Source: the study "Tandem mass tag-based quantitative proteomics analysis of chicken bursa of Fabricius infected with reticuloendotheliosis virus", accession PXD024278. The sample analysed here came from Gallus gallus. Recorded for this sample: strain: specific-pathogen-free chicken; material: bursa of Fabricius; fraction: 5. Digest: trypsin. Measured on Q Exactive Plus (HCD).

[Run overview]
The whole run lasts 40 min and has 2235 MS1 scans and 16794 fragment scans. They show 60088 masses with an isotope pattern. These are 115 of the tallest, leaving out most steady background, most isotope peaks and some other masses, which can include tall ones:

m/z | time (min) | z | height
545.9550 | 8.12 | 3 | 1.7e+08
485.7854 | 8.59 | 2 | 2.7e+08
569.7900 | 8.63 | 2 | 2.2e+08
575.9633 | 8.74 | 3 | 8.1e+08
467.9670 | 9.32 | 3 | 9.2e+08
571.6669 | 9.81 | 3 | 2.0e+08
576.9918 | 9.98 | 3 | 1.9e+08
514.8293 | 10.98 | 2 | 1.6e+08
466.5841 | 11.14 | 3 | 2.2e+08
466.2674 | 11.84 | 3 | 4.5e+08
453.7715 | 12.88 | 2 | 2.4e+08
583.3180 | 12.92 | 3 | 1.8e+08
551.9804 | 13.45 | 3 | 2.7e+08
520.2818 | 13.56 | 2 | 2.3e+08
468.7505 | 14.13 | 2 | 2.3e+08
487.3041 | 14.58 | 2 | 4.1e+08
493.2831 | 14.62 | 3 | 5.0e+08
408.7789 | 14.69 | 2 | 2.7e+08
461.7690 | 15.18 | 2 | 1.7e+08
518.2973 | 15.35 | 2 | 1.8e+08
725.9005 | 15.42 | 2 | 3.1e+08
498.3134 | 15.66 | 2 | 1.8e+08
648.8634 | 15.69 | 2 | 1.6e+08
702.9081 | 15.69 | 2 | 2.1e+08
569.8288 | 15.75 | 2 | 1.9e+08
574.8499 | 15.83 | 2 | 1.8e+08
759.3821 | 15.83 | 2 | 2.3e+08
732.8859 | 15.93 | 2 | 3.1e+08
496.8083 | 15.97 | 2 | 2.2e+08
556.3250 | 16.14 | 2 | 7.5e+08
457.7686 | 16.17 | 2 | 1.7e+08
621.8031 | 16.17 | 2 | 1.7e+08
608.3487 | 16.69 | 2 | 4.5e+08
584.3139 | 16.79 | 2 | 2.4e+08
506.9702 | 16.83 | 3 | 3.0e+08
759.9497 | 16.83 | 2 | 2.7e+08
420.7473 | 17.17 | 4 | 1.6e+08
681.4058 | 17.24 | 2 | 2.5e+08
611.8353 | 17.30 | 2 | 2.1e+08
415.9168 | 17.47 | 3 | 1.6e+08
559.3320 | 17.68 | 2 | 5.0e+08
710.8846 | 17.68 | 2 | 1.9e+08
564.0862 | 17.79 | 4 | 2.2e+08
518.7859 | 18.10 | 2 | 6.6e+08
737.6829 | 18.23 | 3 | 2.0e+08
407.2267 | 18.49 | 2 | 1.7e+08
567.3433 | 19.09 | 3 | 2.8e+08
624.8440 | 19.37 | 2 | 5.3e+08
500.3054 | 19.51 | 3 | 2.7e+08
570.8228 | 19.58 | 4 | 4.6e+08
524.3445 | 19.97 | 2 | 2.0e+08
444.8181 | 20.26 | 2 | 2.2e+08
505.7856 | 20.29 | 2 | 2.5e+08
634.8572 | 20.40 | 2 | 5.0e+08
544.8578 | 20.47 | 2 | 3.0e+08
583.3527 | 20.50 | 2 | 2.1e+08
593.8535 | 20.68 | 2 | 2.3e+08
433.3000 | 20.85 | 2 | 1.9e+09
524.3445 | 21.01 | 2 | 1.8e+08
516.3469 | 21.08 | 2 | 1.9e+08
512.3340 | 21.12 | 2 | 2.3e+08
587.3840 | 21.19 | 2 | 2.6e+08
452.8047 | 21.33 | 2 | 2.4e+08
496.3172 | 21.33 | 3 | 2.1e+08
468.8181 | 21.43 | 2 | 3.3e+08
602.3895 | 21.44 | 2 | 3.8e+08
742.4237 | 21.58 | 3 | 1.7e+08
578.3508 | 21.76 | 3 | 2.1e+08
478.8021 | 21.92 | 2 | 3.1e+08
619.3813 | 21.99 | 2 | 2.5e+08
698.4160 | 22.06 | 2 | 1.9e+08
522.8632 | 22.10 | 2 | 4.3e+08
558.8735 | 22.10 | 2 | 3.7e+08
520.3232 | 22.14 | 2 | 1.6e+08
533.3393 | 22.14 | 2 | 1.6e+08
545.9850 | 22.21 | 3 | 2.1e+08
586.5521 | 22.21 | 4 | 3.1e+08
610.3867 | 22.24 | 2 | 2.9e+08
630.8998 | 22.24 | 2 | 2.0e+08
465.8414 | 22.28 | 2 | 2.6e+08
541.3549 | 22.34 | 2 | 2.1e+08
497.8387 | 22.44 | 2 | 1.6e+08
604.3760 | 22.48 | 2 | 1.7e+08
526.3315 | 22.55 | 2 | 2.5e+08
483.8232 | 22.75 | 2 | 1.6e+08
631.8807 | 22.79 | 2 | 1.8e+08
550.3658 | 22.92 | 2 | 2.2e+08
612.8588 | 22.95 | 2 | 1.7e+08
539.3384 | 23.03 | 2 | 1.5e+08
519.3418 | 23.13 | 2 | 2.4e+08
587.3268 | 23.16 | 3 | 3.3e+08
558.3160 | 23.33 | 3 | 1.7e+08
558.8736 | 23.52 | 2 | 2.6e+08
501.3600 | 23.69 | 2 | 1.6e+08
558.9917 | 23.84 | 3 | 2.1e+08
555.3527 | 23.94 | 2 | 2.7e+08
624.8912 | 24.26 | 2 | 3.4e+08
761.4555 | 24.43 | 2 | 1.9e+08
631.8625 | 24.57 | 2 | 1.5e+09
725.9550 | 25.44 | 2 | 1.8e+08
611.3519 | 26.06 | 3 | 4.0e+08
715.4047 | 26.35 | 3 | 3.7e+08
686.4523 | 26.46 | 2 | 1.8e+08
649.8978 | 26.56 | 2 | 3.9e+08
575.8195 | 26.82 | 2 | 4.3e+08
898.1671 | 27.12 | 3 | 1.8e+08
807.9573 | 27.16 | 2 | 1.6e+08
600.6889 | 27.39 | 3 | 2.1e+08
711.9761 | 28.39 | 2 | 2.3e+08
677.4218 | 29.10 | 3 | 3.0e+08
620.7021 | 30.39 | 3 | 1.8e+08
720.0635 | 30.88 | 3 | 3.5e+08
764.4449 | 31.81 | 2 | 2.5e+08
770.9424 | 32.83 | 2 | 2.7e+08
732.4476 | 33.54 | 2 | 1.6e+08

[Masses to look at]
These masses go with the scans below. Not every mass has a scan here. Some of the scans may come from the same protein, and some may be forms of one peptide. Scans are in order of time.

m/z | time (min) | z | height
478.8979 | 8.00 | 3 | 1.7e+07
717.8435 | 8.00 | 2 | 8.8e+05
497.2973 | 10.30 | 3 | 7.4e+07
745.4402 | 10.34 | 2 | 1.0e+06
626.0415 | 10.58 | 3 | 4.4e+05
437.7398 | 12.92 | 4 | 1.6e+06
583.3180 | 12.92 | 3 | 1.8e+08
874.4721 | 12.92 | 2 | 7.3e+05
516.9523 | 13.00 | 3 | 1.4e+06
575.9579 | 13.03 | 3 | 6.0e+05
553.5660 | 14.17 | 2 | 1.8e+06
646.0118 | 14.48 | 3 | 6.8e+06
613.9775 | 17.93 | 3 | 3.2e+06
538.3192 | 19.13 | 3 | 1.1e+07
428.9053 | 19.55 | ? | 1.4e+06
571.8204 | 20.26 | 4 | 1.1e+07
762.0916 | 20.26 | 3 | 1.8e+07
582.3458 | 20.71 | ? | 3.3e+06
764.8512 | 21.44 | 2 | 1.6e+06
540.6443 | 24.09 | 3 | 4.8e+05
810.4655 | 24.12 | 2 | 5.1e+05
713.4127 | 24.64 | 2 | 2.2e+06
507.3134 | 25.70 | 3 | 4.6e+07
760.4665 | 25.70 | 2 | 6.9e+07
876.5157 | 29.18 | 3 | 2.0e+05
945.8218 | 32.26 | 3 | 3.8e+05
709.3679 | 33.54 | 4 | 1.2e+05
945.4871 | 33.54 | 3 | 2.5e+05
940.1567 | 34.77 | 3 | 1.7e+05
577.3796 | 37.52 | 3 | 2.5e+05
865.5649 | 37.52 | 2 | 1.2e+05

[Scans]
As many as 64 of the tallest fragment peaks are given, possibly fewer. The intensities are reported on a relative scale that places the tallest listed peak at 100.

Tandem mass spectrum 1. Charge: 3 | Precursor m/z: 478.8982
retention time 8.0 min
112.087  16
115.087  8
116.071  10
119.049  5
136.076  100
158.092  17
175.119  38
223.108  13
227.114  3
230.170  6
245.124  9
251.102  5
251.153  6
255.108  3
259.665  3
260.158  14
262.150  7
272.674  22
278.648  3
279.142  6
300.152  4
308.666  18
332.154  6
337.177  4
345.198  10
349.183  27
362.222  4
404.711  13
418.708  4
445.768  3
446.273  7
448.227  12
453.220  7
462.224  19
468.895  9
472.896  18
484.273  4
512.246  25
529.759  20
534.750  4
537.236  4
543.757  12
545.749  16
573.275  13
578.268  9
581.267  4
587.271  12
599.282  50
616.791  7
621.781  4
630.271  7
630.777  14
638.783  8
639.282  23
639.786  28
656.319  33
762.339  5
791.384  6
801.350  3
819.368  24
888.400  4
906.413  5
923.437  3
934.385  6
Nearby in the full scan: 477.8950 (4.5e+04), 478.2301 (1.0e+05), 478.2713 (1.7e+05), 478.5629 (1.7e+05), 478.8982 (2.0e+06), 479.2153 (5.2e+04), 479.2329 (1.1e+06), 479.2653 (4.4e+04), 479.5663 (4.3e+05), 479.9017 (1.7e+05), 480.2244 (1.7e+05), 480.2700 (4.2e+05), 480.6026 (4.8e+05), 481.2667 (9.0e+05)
Peak annotations: {"y1+": 175.12, "y2+": 262.15, "y3+": 349.18, "y4+": 512.25, "y5+": 599.28, "y6+": 762.34, "y7+": 819.37, "y8+": 934.39, "y9++": 545.75, "b1+": 345.20, "b2++": 251.15, "b3++": 308.67, "b4++": 337.18, "b5++": 418.71, "b6+": 923.44, "b6++": 462.22, "b7++": 543.76, "b8++": 587.27, "y1-NH3+": 158.09, "y2-NH3+": 245.12, "y3-NH3+": 332.15, "y5-H2O+": 581.27, "y7-H2O+": 801.35, "y9-NH3++": 537.24, "b2-NH3+": 484.27, "b3-NH3++": 300.15, "b4-NH3+": 656.32, "b6-NH3+": 906.41, "b6-H2O++": 453.22, "b7-H2O++": 534.75, "b8-H2O++": 578.27, "b9-H2O++": 621.78, "prec-H2O+++": 472.90, "internal YS-CO": 223.11, "internal YS": 251.10, "immonium R-NH3": 112.09, "immonium Y": 136.08, "tag ion": 230.17}
Assignment: (tmt)-DRDGYSYSSR
Posterior probability: 0.99

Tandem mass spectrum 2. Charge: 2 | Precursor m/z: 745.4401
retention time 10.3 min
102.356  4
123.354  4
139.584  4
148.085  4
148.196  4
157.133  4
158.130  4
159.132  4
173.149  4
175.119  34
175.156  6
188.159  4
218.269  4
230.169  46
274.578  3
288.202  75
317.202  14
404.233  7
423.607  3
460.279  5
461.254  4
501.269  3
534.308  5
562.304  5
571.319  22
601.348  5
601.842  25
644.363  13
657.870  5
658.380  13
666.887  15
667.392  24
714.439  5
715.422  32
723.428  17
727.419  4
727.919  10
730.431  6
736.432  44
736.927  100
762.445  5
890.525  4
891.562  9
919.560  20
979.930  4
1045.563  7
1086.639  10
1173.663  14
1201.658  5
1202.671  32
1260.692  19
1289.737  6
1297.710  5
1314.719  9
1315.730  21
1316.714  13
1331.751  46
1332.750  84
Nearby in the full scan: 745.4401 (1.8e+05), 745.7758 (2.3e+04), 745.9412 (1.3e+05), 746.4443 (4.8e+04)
Peak annotations: {"y1+": 175.12, "y2+": 288.20, "y5+": 571.32, "y8+": 1086.64, "y9+": 1173.66, "b1+": 317.20, "b2+": 404.23, "b3+": 461.25, "b4+": 562.30, "b5+": 919.56, "b5++": 460.28, "b8+": 1202.67, "b8++": 601.84, "b9++": 658.38, "a4+": 534.31, "a5+": 891.56, "prec-H2O++": 736.43, "prec-NH3++": 736.93, "tag ion": 230.17}
Assignment: (tmt)-SSGTK(tmt)PGEIR
Posterior probability: 0.99

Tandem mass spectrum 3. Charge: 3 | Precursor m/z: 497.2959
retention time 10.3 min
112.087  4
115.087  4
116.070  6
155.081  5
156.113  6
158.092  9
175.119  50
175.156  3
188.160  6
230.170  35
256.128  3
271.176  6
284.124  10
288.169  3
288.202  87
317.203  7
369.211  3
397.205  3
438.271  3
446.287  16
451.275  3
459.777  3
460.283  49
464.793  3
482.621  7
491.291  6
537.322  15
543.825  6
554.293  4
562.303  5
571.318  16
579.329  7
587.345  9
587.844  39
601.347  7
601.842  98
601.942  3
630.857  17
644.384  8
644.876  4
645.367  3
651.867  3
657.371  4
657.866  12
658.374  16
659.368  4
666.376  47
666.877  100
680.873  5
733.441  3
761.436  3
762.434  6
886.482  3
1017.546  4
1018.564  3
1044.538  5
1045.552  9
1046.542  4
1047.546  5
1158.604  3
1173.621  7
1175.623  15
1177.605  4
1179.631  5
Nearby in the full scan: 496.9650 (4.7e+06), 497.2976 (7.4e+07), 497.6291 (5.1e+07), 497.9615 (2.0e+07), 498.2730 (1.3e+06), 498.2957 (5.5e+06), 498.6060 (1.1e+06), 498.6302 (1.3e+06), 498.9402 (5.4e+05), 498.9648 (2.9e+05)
The same neutral mass as scan 2, at another charge and at about the same time. Shared peaks include scan 2's b1+, b4+, b5++, b8++, y1+, y2+ and y5+.
Peak annotations: {"y1+": 175.12, "y2+": 288.20, "y5+": 571.32, "y6++": 464.79, "y8++": 543.83, "y9++": 587.35, "b1+": 317.20, "b4+": 562.30, "b5++": 460.28, "b7++": 537.32, "b8++": 601.84, "y1-NH3+": 158.09, "y2-NH3+": 271.18, "y5-NH3+": 554.29, "b5-H2O++": 451.28, "prec-H2O+++": 491.29, "internal PG": 155.08, "internal PGE": 284.12, "internal PGEI": 397.21, "immonium R-NH3": 112.09, "tag ion": 230.17}
Assignment: (tmt)-SSGTK(tmt)PGEIR
Posterior probability: 0.99

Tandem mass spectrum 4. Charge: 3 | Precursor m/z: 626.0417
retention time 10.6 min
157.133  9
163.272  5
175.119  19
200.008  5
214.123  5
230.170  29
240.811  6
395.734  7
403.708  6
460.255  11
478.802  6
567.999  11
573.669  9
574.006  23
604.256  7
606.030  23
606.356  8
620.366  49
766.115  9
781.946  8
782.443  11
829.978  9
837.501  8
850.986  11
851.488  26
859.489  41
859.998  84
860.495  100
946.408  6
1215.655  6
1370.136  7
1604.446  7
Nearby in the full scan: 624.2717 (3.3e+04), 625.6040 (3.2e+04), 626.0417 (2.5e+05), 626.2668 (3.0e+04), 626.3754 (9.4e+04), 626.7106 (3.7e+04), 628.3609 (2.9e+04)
Peak annotations: none made
Assignment: no peptide assigned

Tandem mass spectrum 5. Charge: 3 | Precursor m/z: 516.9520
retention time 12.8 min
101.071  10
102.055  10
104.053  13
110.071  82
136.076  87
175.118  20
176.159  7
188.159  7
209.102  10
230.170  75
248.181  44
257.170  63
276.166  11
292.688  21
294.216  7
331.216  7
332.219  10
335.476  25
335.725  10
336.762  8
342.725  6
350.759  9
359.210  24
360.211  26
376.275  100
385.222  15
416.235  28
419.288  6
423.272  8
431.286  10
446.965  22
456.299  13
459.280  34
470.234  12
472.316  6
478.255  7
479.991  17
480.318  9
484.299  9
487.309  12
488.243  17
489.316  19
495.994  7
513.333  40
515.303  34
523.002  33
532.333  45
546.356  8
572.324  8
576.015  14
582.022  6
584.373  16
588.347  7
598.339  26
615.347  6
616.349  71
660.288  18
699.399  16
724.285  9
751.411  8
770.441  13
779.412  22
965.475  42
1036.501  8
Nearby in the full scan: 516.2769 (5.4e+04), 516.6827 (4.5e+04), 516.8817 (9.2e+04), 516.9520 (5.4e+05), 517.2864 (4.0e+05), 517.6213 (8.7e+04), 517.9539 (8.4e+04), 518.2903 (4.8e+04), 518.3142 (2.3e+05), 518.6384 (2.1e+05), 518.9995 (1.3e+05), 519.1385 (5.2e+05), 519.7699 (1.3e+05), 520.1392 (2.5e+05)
Peak annotations: {"y1+": 376.28, "y2+": 513.33, "y2++": 257.17, "y3+": 584.37, "y3++": 292.69, "y4+": 699.40, "y5+": 770.44, "b2+": 416.24, "b3+": 515.30, "b4+": 616.35, "b5+": 779.41, "b7+": 965.48, "b4-H2O+": 598.34, "a3+": 487.31, "a5+": 751.41, "internal AH": 209.10, "immonium E": 102.06, "immonium H": 110.07, "immonium Y": 136.08, "tag ion": 230.17}
Assignment: (tmt)-GEVTYADAHK(tmt)
Posterior probability: 0.99

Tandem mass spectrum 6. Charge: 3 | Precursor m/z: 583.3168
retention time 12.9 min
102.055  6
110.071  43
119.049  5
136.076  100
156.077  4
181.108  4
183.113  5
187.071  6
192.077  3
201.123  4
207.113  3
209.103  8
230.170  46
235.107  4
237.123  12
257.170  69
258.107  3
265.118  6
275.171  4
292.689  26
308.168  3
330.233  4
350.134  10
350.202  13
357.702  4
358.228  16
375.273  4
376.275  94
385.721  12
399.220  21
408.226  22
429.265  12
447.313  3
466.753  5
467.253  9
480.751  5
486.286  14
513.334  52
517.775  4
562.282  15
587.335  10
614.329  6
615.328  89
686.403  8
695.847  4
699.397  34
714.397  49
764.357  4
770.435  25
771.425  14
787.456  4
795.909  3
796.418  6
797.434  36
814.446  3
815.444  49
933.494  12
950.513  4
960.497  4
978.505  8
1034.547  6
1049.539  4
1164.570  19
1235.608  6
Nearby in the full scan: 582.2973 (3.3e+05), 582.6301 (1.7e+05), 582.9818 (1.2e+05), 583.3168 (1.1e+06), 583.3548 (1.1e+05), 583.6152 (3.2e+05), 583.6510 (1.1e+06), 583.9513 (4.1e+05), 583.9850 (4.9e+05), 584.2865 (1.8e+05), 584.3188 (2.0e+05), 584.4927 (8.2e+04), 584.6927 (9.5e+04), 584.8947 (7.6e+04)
Compared with scan 5, the neutral mass is about 199.09 Da heavier. Shared peaks include that scan's y1+, y2+, y2++, y3++, y4+ and y5+. Shifted by that mass: scan 5's b2+ to 615.33 (b4+ here), b3+ to 714.40 (b5+ here), b4+ to 815.44 (b6+ here), b5+ to 978.51 (b7+ here), b7+ to 1164.57 (b9+ here).
Peak annotations: {"y1+": 376.28, "y2+": 513.33, "y2++": 257.17, "y3++": 292.69, "y4+": 699.40, "y4++": 350.20, "y5+": 770.44, "y5++": 385.72, "y6+": 933.49, "y6++": 467.25, "y7+": 1034.55, "y7++": 517.78, "b1+": 358.23, "b2+": 429.27, "b3+": 486.29, "b4+": 615.33, "b5+": 714.40, "b6+": 815.44, "b7+": 978.51, "b8+": 1049.54, "b9+": 1164.57, "b10+": 1235.61, "b6-H2O+": 797.43, "b7-H2O+": 960.50, "a1+": 330.23, "a4+": 587.34, "a5+": 686.40, "a7+": 950.51, "internal AH-CO": 181.11, "internal VT-H2O": 183.11, "internal GE": 187.07, "internal VT": 201.12, "internal YA-CO": 207.11, "internal AH": 209.10, "internal YA": 235.11, "internal TY-CO": 237.12, "internal AGE": 258.11, "internal TY": 265.12, "internal YAD": 350.13, "immonium E": 102.06, "immonium H": 110.07, "immonium Y": 136.08, "tag ion": 230.17}
Assignment: (tmt)-QAGEVTYADAHK(tmt)
Posterior probability: 0.99

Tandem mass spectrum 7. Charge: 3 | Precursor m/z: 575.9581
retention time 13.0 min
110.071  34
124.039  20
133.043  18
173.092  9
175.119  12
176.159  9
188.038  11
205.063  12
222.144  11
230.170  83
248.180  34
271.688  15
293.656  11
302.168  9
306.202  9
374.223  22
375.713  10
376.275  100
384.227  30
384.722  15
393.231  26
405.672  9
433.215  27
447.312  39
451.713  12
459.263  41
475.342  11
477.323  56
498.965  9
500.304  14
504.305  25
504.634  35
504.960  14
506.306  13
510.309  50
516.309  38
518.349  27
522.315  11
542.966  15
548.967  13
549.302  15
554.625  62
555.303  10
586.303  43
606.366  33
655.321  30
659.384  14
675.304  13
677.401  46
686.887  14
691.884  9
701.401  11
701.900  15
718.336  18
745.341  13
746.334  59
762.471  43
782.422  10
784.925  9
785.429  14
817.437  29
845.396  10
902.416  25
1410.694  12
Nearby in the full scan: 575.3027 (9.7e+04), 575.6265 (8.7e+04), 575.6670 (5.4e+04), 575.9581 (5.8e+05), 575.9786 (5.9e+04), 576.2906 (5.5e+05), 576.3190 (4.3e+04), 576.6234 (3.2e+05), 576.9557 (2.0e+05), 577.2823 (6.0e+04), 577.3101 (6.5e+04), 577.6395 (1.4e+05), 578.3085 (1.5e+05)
Peak annotations: {"y1+": 376.28, "y2+": 477.32, "y3+": 606.37, "y4+": 677.40, "b2+": 374.22, "b4+": 586.30, "b5+": 746.33, "b6+": 845.40, "b7+": 902.42, "y4-H2O+": 659.38, "a5+": 718.34, "prec-CH4SO+++": 554.63, "immonium C(cam)": 133.04, "tag ion": 230.17}
Assignment: (tmt)-GSPDC(cam)VGM(ox)AETK(tmt)
Posterior probability: 0.99

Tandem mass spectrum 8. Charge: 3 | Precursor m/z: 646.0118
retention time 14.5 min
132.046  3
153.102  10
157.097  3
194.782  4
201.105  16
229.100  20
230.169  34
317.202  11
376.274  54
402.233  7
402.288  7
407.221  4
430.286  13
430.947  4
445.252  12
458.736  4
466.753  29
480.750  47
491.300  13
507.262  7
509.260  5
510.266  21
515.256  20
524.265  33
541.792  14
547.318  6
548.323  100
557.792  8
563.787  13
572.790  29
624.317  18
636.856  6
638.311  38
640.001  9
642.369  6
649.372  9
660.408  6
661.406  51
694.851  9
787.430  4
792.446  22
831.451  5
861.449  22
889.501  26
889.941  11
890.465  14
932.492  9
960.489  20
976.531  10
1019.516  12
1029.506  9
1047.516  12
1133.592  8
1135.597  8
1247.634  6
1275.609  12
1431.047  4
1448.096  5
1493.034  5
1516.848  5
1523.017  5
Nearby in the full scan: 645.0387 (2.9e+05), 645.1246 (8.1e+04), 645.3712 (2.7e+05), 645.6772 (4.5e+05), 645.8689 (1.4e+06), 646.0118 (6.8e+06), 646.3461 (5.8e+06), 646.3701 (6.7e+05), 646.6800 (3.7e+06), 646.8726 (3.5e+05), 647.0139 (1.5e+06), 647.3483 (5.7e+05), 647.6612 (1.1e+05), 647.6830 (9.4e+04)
Peak annotations: {"y1+": 376.27, "y2+": 491.30, "y3+": 548.32, "y4+": 661.41, "y5+": 792.45, "y6+": 889.50, "y6++": 445.25, "y7+": 976.53, "b6+": 831.45, "b7+": 960.49, "b7++": 480.75, "b8+": 1047.52, "b8++": 524.27, "b9++": 572.79, "b10+": 1275.61, "b10++": 638.31, "b11++": 694.85, "b6-H2O++": 407.22, "b8-H2O+": 1029.51, "b8-H2O++": 515.26, "b9-H2O++": 563.79, "a7+": 932.49, "prec-H2O+++": 640.00, "internal PM-CO": 201.11, "internal PM": 229.10, "tag ion": 230.17}
Assignment: (tmt)-REGTGTESPMIGDK(tmt)
Posterior probability: 0.99

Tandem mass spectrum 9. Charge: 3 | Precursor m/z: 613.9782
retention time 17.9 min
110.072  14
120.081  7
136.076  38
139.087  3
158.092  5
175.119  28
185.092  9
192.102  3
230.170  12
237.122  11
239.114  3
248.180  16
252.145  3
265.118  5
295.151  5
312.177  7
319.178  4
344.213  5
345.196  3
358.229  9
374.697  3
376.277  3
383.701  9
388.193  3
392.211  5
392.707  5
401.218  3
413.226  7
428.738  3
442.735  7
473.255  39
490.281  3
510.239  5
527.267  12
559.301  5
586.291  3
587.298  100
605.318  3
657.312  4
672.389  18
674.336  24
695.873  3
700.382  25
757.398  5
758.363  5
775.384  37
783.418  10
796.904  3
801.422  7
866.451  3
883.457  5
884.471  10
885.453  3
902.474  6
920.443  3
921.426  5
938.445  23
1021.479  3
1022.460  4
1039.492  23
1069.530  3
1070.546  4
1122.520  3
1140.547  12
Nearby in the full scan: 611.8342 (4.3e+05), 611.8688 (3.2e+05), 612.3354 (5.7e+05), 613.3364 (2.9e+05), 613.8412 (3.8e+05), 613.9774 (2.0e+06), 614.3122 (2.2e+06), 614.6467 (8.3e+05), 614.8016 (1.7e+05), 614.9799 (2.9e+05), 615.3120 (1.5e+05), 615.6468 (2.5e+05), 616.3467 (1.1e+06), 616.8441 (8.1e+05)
Peak annotations: {"y1+": 175.12, "y2+": 312.18, "y3+": 413.23, "y4+": 527.27, "y5+": 674.34, "y6+": 775.38, "y6++": 388.19, "y7+": 938.45, "y8+": 1039.49, "y9+": 1140.55, "b2+": 358.23, "b3+": 473.26, "b4+": 587.30, "b5+": 700.38, "b6+": 801.42, "b7+": 902.47, "y1-NH3+": 158.09, "y2-NH3+": 295.15, "y4-NH3+": 510.24, "y5-NH3+": 657.31, "y6-NH3+": 758.36, "y7-H2O+": 920.44, "y7-NH3+": 921.43, "y8-H2O+": 1021.48, "y8-NH3+": 1022.46, "y9-H2O+": 1122.52, "b6-H2O+": 783.42, "b7-H2O+": 884.47, "b7-NH3+": 885.45, "a4+": 559.30, "a5+": 672.39, "internal TY-CO": 237.12, "internal TH": 239.11, "internal TY": 265.12, "immonium H": 110.07, "immonium F": 120.08, "immonium Y": 136.08, "tag ion": 230.17}
Assignment: (tmt)-GADNLTTYTFNTHR
Posterior probability: 0.99

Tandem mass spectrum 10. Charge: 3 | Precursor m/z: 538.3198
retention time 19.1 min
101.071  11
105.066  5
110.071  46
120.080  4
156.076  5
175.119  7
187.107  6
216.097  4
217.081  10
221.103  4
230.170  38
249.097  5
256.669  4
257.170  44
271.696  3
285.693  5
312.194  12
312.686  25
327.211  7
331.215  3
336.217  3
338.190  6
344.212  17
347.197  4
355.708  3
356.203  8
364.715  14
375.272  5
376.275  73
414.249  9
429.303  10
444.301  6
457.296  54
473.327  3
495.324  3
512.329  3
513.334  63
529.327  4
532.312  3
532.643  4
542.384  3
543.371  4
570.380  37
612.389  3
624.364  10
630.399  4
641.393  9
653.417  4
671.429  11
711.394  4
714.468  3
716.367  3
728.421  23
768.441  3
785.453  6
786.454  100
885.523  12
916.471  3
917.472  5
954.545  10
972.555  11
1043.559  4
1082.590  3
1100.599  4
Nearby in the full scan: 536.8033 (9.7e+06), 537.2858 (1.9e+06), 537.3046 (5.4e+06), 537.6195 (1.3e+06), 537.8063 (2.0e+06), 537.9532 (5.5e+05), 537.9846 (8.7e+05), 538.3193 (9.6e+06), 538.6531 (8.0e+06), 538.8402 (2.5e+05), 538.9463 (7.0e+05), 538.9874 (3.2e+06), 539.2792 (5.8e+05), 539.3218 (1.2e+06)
Peak annotations: {"y1+": 376.28, "y2+": 513.33, "y2++": 257.17, "y3+": 641.39, "y4+": 728.42, "y4++": 364.72, "y5++": 414.25, "y7+": 1043.56, "b1+": 344.21, "b2+": 457.30, "b3+": 570.38, "b4+": 671.43, "b5+": 786.45, "b6+": 885.52, "b7+": 972.56, "y2-H2O+": 495.32, "y3-NH3+": 624.36, "y3-NH3++": 312.69, "y4-NH3+": 711.39, "y4-H2O++": 355.71, "y4-NH3++": 356.20, "b4-H2O+": 653.42, "b5-H2O+": 768.44, "b7-H2O+": 954.55, "a2+": 429.30, "a3+": 542.38, "prec-H2O+++": 532.31, "prec-NH3+++": 532.64, "internal VS": 187.11, "internal SQ": 216.10, "internal TD": 217.08, "immonium Q": 101.07, "immonium H": 110.07, "tag ion": 230.17}
Assignment: (tmt)-NLITDVSQHK(tmt)
Posterior probability: 0.99

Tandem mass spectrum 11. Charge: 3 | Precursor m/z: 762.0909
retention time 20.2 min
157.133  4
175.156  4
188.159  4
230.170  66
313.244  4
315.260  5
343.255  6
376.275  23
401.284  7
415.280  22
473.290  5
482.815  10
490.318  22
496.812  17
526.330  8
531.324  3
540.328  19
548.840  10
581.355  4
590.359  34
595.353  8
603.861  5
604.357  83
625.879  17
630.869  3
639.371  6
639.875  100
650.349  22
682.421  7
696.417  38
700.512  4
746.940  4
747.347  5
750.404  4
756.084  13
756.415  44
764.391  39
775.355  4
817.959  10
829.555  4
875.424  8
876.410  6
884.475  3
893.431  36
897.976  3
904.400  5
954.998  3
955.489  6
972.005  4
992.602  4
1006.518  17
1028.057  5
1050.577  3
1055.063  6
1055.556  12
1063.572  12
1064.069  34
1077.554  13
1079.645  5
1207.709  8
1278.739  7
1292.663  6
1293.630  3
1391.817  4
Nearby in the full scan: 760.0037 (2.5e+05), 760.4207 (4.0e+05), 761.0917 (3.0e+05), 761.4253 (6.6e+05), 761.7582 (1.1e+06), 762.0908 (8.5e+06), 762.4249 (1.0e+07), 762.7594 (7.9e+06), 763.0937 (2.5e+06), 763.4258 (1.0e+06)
Peak annotations: {"y1+": 376.28, "y2+": 490.32, "y3+": 650.35, "y4+": 764.39, "y5+": 893.43, "y6+": 1006.52, "y7+": 1077.55, "b1+": 343.26, "b2+": 700.51, "b3+": 829.56, "b3++": 415.28, "b4++": 496.81, "b5+": 1079.65, "b5++": 540.33, "b6+": 1207.71, "b6++": 604.36, "b7+": 1278.74, "b7++": 639.88, "b8+": 1391.82, "b8++": 696.42, "b10++": 817.96, "b11++": 897.98, "b12++": 955.00, "y2-NH3+": 473.29, "y5-H2O+": 875.42, "y5-NH3+": 876.41, "b5-H2O++": 531.32, "b6-H2O++": 595.35, "b7-H2O++": 630.87, "a1+": 315.26, "prec-H2O+++": 756.08, "prec-NH3+++": 756.42, "tag ion": 230.17}
Assignment: (tmt)-LK(tmt)EYSQALENC(cam)NK(tmt)
Posterior probability: 0.99

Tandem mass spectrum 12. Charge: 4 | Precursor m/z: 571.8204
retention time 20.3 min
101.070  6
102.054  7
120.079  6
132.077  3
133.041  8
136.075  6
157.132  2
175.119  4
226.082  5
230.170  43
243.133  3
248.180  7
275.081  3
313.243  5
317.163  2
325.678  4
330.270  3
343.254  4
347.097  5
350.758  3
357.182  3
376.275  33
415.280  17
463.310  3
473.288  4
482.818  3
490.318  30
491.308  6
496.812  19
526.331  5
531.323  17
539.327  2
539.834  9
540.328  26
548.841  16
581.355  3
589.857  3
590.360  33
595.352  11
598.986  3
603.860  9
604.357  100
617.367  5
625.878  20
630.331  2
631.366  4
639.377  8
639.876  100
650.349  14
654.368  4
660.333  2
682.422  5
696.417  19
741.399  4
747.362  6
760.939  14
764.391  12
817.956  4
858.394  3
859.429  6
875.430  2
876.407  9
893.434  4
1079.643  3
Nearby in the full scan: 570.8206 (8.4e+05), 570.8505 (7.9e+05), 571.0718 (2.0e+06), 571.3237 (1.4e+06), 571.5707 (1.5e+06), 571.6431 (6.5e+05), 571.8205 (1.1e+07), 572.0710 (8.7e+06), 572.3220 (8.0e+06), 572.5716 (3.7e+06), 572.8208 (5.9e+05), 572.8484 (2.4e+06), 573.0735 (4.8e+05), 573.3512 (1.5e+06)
Same neutral mass as scan 11, in a different charge state and at about the same time. Recurring here: scan 11's b7++, b8++, b10++, y1+, y2+, y3+, y4+ and y5+.
Peak annotations: {"y1+": 376.28, "y2+": 490.32, "y3+": 650.35, "y3++": 325.68, "y4+": 764.39, "y5+": 893.43, "b1+": 343.25, "b2++": 350.76, "b3++": 415.28, "b4++": 496.81, "b5+": 1079.64, "b5++": 540.33, "b6++": 604.36, "b7++": 639.88, "b8++": 696.42, "b9++": 760.94, "b10++": 817.96, "y2-NH3+": 473.29, "y3-NH3++": 317.16, "y4-NH3+": 747.36, "y5-H2O+": 875.43, "y5-NH3+": 876.41, "b5-H2O++": 531.32, "b6-H2O++": 595.35, "b7-NH3++": 631.37, "internal LE": 243.13, "internal NC(cam)": 275.08, "immonium Q": 101.07, "immonium E": 102.05, "immonium C(cam)": 133.04, "immonium Y": 136.08, "tag ion": 230.17}
Assignment: (tmt)-LK(tmt)EYSQALENC(cam)NK(tmt)
Posterior probability: 0.99

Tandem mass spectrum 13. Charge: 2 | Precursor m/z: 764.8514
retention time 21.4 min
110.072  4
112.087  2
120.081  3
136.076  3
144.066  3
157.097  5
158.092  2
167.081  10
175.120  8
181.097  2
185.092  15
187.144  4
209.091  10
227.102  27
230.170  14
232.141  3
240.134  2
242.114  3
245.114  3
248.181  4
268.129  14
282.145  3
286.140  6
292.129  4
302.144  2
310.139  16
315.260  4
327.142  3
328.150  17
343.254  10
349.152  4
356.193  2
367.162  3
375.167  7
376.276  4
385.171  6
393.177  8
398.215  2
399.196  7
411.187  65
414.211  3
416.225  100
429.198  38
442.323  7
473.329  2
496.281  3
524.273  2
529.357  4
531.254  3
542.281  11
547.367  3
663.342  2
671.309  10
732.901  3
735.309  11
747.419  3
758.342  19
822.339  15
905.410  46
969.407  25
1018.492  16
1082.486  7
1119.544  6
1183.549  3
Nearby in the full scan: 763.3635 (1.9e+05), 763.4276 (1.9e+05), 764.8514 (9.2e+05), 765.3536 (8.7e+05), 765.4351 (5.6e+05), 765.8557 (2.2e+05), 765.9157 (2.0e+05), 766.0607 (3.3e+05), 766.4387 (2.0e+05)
Peak annotations: {"y1+": 175.12, "y2+": 232.14, "y4+": 416.23, "y5+": 531.25, "y7+": 735.31, "y8+": 822.34, "y9+": 969.41, "y10+": 1082.49, "y11+": 1183.55, "b1+": 144.07, "b2+": 245.11, "y1-NH3+": 158.09, "y3-NH3+": 302.14, "y4-H2O+": 398.22, "y4-NH3+": 399.20, "y7-CH4SO+": 671.31, "y8-CH4SO+": 758.34, "y9-CH4SO+": 905.41, "y10-CH4SO+": 1018.49, "y11-CH4SO+": 1119.54, "b2-H2O+": 227.10, "b3-H2O+": 328.15, "b4-H2O+": 429.20, "b5-H2O+": 542.28, "internal PS-CO": 157.10, "internal PS-H2O": 167.08, "internal PS": 185.09, "internal PSG": 242.11, "internal FSG": 292.13, "immonium R-NH3": 112.09, "immonium F": 120.08}
Assignment: (ac)-TTTTIFSGM(ox)DPSGR
Posterior probability: 0.99

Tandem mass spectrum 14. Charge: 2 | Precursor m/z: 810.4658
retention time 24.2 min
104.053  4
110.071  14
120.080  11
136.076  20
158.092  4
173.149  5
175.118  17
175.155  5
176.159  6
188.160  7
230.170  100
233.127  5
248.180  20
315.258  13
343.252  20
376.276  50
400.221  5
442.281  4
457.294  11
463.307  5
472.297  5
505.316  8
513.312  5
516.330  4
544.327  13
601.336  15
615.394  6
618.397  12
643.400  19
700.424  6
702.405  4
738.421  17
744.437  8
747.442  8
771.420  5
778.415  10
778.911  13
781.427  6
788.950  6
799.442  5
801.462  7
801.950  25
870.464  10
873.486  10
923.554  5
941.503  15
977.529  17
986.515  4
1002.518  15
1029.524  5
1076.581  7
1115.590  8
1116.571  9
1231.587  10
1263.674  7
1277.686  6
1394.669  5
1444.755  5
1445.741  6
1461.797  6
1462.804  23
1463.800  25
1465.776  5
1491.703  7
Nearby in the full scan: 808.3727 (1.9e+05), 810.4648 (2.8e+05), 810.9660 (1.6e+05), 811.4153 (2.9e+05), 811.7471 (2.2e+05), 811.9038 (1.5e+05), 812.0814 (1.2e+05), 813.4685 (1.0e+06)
Peak annotations: {"y1+": 376.28, "y2+": 505.32, "y3+": 618.40, "y4+": 747.44, "y6+": 977.53, "y9+": 1277.69, "b1+": 343.25, "b2+": 457.29, "b3+": 544.33, "b4+": 643.40, "b5+": 744.44, "b6+": 873.49, "b7+": 1002.52, "a1+": 315.26, "a3+": 516.33, "prec-H2O++": 801.46, "prec-NH3++": 801.95, "tag ion": 230.17}
Assignment: (tmt)-LNSVTEEIEK(tmt)
Posterior probability: 0.99

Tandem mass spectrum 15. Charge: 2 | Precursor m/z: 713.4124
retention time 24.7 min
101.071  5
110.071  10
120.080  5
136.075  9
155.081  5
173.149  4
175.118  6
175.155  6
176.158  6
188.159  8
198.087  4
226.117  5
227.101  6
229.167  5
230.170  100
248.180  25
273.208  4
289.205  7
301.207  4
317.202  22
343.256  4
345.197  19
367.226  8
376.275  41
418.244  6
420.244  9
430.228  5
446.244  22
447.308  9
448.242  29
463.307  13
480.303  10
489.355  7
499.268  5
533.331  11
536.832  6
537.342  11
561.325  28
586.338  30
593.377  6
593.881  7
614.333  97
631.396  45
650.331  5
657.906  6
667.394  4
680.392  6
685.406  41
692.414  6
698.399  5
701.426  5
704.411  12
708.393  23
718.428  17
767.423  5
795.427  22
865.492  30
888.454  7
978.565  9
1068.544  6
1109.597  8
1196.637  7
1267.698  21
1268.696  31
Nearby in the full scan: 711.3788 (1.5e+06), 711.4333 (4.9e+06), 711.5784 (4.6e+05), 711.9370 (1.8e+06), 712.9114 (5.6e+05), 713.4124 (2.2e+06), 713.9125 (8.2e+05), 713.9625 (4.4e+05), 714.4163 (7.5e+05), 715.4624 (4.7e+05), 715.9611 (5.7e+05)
Peak annotations: {"y1+": 376.28, "y2+": 463.31, "y4+": 631.40, "y5+": 718.43, "y6+": 865.49, "b1+": 317.20, "b2+": 448.24, "b3+": 561.33, "b4+": 708.39, "b5+": 795.43, "b2-H2O+": 430.23, "a1+": 289.21, "a2+": 420.24, "a3+": 533.33, "prec-H2O++": 704.41, "immonium F": 120.08, "tag ion": 230.17}
Assignment: (tmt)-SMIFSPASK(tmt)
Posterior probability: 0.99

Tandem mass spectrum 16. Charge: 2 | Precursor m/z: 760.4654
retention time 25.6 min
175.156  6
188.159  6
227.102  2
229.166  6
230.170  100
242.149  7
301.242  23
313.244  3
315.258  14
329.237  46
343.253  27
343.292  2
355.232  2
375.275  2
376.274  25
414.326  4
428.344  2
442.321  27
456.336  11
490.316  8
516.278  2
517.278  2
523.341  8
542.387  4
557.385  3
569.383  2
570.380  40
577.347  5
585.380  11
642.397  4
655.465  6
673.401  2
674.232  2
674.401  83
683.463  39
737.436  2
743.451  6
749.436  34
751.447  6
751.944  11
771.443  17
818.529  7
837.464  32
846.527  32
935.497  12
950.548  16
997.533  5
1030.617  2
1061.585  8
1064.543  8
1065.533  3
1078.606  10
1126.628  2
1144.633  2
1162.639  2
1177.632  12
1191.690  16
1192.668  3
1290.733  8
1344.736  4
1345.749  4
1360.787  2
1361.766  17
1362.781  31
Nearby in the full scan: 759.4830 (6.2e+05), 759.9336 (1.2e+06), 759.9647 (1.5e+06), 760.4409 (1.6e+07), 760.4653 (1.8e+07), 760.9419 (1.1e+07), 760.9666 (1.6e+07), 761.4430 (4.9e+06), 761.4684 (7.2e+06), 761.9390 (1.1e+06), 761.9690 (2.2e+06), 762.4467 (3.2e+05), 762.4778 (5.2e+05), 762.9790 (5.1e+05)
Peak annotations: {"y1+": 376.27, "y2+": 490.32, "y3+": 577.35, "y4+": 674.40, "y5+": 837.46, "y6+": 950.55, "y7+": 1078.61, "y8+": 1191.69, "b1+": 329.24, "b2+": 442.32, "b3+": 570.38, "b4+": 683.46, "b5+": 846.53, "b7+": 1030.62, "y7-NH3+": 1061.59, "a1+": 301.24, "a2+": 414.33, "a3+": 542.39, "a4+": 655.47, "a5+": 818.53, "prec-NH3++": 751.94, "internal IQ": 242.15, "internal IQL": 355.23, "tag ion": 230.17}
Assignment: (tmt)-VIQLYPSNK(tmt)
Posterior probability: 0.99
Likely also present: (tmt)-IIEGEPEFK(tmt) (2+), giving b2+ 456.34, y2+ 523.34, b3+ 585.38, b4+ 642.40, y4+ 749.44, b5+ 771.44, y6+ 935.50, b7+ 997.53, y7+ 1064.54, y8+ 1177.63

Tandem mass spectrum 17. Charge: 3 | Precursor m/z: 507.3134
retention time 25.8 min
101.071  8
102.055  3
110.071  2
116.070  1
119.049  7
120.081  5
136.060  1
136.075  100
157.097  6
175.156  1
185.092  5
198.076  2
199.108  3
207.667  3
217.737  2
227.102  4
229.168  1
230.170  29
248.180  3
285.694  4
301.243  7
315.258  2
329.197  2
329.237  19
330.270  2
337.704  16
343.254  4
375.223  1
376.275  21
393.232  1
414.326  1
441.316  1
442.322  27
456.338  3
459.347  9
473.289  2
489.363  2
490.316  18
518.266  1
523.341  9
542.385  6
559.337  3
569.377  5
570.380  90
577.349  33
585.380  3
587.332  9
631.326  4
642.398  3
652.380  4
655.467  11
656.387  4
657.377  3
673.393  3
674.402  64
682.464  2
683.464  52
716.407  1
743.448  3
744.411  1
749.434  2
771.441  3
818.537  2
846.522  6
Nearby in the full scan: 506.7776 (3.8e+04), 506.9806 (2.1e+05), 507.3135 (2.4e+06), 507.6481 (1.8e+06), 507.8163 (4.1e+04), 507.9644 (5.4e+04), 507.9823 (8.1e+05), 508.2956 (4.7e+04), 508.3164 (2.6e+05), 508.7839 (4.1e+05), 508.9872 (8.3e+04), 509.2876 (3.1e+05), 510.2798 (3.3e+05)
Same neutral mass as scan 16, in a different charge state and at about the same time. Shared peaks include that scan's b2+, b3+, b4+, b5+, y1+, y2+, y3+ and y4+.
Peak annotations: {"y1+": 376.28, "y2+": 490.32, "y3+": 577.35, "y4+": 674.40, "y4++": 337.70, "b1+": 329.24, "b2+": 442.32, "b3+": 570.38, "b4+": 683.46, "b5+": 846.52, "y2-NH3+": 473.29, "y3-H2O+": 559.34, "y4-H2O+": 656.39, "y4-NH3+": 657.38, "a1+": 301.24, "a2+": 414.33, "a3+": 542.39, "a4+": 655.47, "a5+": 818.54, "internal PS-CO": 157.10, "internal PS": 185.09, "immonium Q": 101.07, "immonium Y": 136.08, "tag ion": 230.17}
Assignment: (tmt)-VIQLYPSNK(tmt)
Posterior probability: 0.99
Likely also present: (tmt)-IIEGEPEFK(tmt) (3+), giving b2+ 456.34, y2+ 523.34, b3+ 585.38, b4+ 642.40, y3+ 652.38, y4+ 749.43, b5+ 771.44

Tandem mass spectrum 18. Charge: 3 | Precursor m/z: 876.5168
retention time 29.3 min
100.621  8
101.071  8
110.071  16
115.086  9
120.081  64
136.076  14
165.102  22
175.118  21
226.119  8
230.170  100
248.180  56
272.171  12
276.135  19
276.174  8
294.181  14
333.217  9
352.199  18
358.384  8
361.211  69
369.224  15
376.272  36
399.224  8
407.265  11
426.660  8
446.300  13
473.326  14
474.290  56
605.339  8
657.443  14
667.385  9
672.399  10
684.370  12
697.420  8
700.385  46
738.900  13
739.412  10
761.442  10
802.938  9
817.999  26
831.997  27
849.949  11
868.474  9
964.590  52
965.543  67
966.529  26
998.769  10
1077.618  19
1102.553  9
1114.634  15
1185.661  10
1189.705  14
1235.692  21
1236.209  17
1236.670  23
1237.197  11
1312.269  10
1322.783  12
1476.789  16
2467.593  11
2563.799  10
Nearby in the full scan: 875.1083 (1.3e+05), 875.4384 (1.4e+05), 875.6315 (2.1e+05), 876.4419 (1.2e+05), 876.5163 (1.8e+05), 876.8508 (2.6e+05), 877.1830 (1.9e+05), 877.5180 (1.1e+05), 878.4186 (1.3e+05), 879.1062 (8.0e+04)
Peak annotations: {"y1+": 175.12, "y2+": 272.17, "y3+": 369.22, "y8+": 868.47, "y9+": 965.54, "y10+": 1322.78, "y11++": 697.42, "y12++": 761.44, "y13++": 818.00, "y16++": 964.59, "y18++": 1077.62, "b1+": 361.21, "b2+": 474.29, "b4+": 700.39, "b11++": 832.00, "y3-NH3+": 352.20, "a1+": 333.22, "a2+": 446.30, "internal PPV": 294.18, "internal PITS": 399.22, "internal PPVL": 407.27, "immonium Q": 101.07, "tag ion": 230.17}
Assignment: (tmt)-MLPEPPVLQAK(tmt)PPITSTPPR
Posterior probability: 0.99

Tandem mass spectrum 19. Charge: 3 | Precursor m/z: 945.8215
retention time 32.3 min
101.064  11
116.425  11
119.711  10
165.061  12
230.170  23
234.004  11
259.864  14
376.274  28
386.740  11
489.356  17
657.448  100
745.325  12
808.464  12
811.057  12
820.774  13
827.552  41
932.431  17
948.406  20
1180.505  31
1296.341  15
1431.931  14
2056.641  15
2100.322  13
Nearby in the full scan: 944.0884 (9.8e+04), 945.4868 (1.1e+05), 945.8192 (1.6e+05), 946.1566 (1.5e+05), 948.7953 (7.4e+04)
Peak annotations: {"y1+": 376.27, "y2+": 489.36, "y4+": 657.45, "y6+": 827.55, "b6+": 932.43, "b8+": 1180.51, "tag ion": 230.17}
Assignment: (tmt)-QDMEQAM(ox)TPTEMANALGLPALK(tmt) at M+1
Posterior probability: 0.80
Also possible: none of these (prob. 0.20)

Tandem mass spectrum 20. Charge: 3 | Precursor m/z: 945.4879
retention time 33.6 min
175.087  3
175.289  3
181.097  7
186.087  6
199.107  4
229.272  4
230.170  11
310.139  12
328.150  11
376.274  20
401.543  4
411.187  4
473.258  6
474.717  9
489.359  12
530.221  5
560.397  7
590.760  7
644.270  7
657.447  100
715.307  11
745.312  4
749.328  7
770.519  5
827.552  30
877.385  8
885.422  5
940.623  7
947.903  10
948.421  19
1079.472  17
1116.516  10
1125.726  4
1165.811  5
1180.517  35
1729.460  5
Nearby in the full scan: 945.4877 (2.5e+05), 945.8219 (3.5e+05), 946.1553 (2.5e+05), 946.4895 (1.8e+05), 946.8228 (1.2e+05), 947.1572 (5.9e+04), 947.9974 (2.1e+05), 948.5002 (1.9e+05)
Peak annotations: {"y1+": 376.27, "y2+": 489.36, "y3+": 560.40, "y4+": 657.45, "y5+": 770.52, "y6+": 827.55, "y7+": 940.62, "y9+": 1125.73, "b2+": 473.26, "b4+": 749.33, "b5+": 877.39, "b6+": 948.42, "b7+": 1079.47, "b8+": 1180.52, "b8-CH4SO+": 1116.52, "internal TP-H2O": 181.10, "internal AN": 186.09, "internal TP": 199.11, "internal PTE-H2O": 310.14, "internal PTE": 328.15, "internal PTEMAN": 644.27, "tag ion": 230.17}
Assignment: (tmt)-QDM(ox)EQAMTPTEMANALGLPALK(tmt)
Posterior probability: 0.99

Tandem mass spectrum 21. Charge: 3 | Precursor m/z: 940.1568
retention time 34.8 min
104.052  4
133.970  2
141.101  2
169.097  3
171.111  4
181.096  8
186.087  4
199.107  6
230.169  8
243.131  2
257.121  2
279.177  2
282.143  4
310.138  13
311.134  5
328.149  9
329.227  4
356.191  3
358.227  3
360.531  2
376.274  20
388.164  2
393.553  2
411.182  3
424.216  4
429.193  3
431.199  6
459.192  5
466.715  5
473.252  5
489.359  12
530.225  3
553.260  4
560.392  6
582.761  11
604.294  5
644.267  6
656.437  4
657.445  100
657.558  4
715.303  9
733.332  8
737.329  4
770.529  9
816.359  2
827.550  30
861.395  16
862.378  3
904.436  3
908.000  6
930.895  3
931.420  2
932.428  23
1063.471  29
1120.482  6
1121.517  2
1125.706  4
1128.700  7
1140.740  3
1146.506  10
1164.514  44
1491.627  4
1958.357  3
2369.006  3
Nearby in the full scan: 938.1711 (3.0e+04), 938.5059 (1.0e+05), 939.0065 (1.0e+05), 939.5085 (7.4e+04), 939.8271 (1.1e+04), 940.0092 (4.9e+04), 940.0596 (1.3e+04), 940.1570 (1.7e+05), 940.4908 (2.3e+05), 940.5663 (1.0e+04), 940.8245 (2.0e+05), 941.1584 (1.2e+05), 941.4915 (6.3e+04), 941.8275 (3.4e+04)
Compared with scan 20, this peptide measures about 15.99 Da lighter. Shared peaks include that scan's b2+, y1+, y2+, y3+, y4+, y5+, y6+ and y9+. Moved by the same mass: scan 20's b4+ to 733.33, b5+ to 861.40, b6+ to 932.43, b7+ to 1063.47, b8+ to 1164.51.
Peak annotations: {"y1+": 376.27, "y2+": 489.36, "y3+": 560.39, "y4+": 657.45, "y4++": 329.23, "y5+": 770.53, "y6+": 827.55, "y9+": 1125.71, "b1+": 358.23, "b2+": 473.25, "b3+": 604.29, "b4+": 733.33, "b5+": 861.40, "b6+": 932.43, "b7+": 1063.47, "b8+": 1164.51, "b8-H2O+": 1146.51, "a6+": 904.44, "internal PA-CO": 141.10, "internal PA": 169.10, "internal LG": 171.11, "internal TP-H2O": 181.10, "internal AN": 186.09, "internal TP": 199.11, "internal ANA": 257.12, "internal PTE-H2O": 310.14, "internal PTE": 328.15, "internal NALG": 356.19, "internal MANA": 388.16, "internal TPTE": 429.19, "internal PTEMA": 530.23, "internal PTEMAN": 644.27, "immonium M": 104.05, "tag ion": 230.17}
Assignment: (tmt)-QDMEQAMTPTEMANALGLPALK(tmt)
Posterior probability: 0.99

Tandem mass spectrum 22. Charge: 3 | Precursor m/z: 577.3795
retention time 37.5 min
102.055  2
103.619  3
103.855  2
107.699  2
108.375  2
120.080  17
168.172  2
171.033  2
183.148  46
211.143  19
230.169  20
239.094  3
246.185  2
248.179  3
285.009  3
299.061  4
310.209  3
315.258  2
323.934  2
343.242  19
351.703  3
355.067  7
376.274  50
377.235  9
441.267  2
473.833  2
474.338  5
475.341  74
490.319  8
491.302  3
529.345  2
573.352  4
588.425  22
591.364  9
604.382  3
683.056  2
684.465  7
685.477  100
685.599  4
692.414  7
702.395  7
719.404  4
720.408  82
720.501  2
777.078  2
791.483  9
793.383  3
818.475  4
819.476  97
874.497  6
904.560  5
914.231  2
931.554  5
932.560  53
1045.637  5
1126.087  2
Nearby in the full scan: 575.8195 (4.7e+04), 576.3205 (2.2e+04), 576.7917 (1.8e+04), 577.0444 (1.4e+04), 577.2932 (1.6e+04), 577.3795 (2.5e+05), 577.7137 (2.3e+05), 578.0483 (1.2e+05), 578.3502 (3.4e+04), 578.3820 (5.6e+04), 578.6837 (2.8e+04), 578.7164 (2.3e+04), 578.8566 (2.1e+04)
Peak annotations: {"y1+": 376.27, "y2+": 475.34, "y3+": 588.43, "y4+": 685.48, "y4++": 343.24, "b1+": 377.24, "b2+": 490.32, "b3+": 591.36, "b4+": 720.41, "b5+": 819.48, "b6+": 932.56, "b7+": 1045.64, "b3-H2O+": 573.35, "b4-H2O+": 702.40, "a4+": 692.41, "a5+": 791.48, "a6+": 904.56, "internal IP-CO": 183.15, "internal IP": 211.14, "internal PIV": 310.21, "immonium E": 102.06, "immonium F": 120.08, "tag ion": 230.17}
Assignment: (tmt)-FLTEVLIPIVK(tmt)
Posterior probability: 0.99

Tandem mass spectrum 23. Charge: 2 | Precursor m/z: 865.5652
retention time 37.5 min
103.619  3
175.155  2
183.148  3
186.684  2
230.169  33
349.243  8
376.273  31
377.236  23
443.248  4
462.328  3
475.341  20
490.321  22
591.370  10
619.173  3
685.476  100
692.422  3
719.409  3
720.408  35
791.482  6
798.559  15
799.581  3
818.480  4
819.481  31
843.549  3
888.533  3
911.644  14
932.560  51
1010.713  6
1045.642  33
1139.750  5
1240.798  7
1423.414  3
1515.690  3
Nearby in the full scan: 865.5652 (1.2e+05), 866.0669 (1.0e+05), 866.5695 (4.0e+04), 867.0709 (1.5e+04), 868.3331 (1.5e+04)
The same neutral mass as scan 22, in a different charge state and at about the same time. Shared peaks include scan 22's b3+, b4+, b5+, b6+, b7+, y1+, y2+ and y4+.
Peak annotations: {"y1+": 376.27, "y2+": 475.34, "y4+": 685.48, "y5+": 798.56, "y6+": 911.64, "y7+": 1010.71, "y8+": 1139.75, "y9+": 1240.80, "b1+": 377.24, "b2+": 490.32, "b3+": 591.37, "b4+": 720.41, "b5+": 819.48, "b6+": 932.56, "b7+": 1045.64, "a1+": 349.24, "a2+": 462.33, "a5+": 791.48, "internal LTEV": 443.25, "tag ion": 230.17}
Assignment: (tmt)-FLTEVLIPIVK(tmt)
Posterior probability: 0.99

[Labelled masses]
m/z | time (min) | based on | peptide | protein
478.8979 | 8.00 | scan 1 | (tmt)-DRDGYSYSSR | RRM domain-containing protein (Q5ZJ59)
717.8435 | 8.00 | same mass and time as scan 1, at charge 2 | (tmt)-DRDGYSYSSR | RRM domain-containing protein (Q5ZJ59)
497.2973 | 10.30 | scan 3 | (tmt)-SSGTK(tmt)PGEIR | Hematological and neurological expressed 1 protein (Q5ZMA4)
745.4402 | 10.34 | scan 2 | (tmt)-SSGTK(tmt)PGEIR | Hematological and neurological expressed 1 protein (Q5ZMA4)
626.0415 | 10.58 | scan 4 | not assigned | -
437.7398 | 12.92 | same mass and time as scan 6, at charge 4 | (tmt)-QAGEVTYADAHK(tmt) | RRM domain-containing protein (Q5ZJ59)
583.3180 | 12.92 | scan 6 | (tmt)-QAGEVTYADAHK(tmt) | RRM domain-containing protein (Q5ZJ59)
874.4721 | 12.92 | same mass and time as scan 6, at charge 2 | (tmt)-QAGEVTYADAHK(tmt) | RRM domain-containing protein (Q5ZJ59)
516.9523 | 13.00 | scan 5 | (tmt)-GEVTYADAHK(tmt) | RRM domain-containing protein (Q5ZJ59)
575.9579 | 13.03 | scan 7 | (tmt)-GSPDC(cam)VGM(ox)AETK(tmt) | STIM2
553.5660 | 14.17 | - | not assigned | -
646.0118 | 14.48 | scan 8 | (tmt)-REGTGTESPMIGDK(tmt) | FKBP4
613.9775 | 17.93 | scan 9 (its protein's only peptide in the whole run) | (tmt)-GADNLTTYTFNTHR | CENPV (rests on one peptide)
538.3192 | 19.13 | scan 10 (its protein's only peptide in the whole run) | (tmt)-NLITDVSQHK(tmt) | MAP1S (rests on one peptide)
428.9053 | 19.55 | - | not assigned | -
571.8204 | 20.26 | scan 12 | (tmt)-LK(tmt)EYSQALENC(cam)NK(tmt) | FKBP4
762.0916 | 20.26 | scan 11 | (tmt)-LK(tmt)EYSQALENC(cam)NK(tmt) | FKBP4
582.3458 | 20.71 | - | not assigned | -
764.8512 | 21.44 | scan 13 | (ac)-TTTTIFSGM(ox)DPSGR | Hematological and neurological expressed 1 protein (Q5ZMA4)
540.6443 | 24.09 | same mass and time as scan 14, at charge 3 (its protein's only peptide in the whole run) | (tmt)-LNSVTEEIEK(tmt) | CENPE (rests on one peptide)
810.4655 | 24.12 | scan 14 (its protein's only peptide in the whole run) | (tmt)-LNSVTEEIEK(tmt) | CENPE (rests on one peptide)
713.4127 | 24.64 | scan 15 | (tmt)-SMIFSPASK(tmt) | STIM2
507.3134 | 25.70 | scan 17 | (tmt)-VIQLYPSNK(tmt) | FKBP4
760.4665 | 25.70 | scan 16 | (tmt)-VIQLYPSNK(tmt) | FKBP4
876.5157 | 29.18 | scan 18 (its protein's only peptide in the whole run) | (tmt)-MLPEPPVLQAK(tmt)PPITSTPPR | DOK1 (rests on one peptide)
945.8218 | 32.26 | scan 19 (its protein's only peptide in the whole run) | (tmt)-QDMEQAM(ox)TPTEMANALGLPALK(tmt) at M+1 (uncertain) | ARL1, if the peptide is right (rests on one peptide)
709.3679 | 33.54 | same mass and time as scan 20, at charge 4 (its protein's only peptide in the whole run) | (tmt)-QDM(ox)EQAMTPTEMANALGLPALK(tmt) | ARL1 (rests on one peptide)
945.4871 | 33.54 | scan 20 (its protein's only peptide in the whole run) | (tmt)-QDM(ox)EQAMTPTEMANALGLPALK(tmt) | ARL1 (rests on one peptide)
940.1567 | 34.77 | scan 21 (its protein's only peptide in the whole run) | (tmt)-QDMEQAMTPTEMANALGLPALK(tmt) | ARL1 (rests on one peptide)
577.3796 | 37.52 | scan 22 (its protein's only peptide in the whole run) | (tmt)-FLTEVLIPIVK(tmt) | MED23 (rests on one peptide)
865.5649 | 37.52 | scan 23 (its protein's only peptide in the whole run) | (tmt)-FLTEVLIPIVK(tmt) | MED23 (rests on one peptide)

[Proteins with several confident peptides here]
- Scans 1, 5 and 6: 3 peptides of RRM domain-containing protein (RCJMB04_20j14, Q5ZJ59). These scans cover residues 76-85 and 133-144 of its 348 residues.
- Scans 2, 3 and 13: 2 peptides of Hematological and neurological expressed 1 protein (RCJMB04_2l14, Q5ZMA4). These scans cover residues 2-15 and 65-74 of its 156 residues.
- Scans 7 and 15: 2 peptides of Stromal interaction molecule 2 (STIM2, A0A8V0YEH4). These scans cover residues 643-663 of its 740 residues.
- Scans 8, 11, 12, 16 and 17: 3 peptides of peptidylprolyl isomerase (FKBP4, A0A3Q2U9P1). These scans cover residues 32-45, 325-337 and 372-380 of its 464 residues.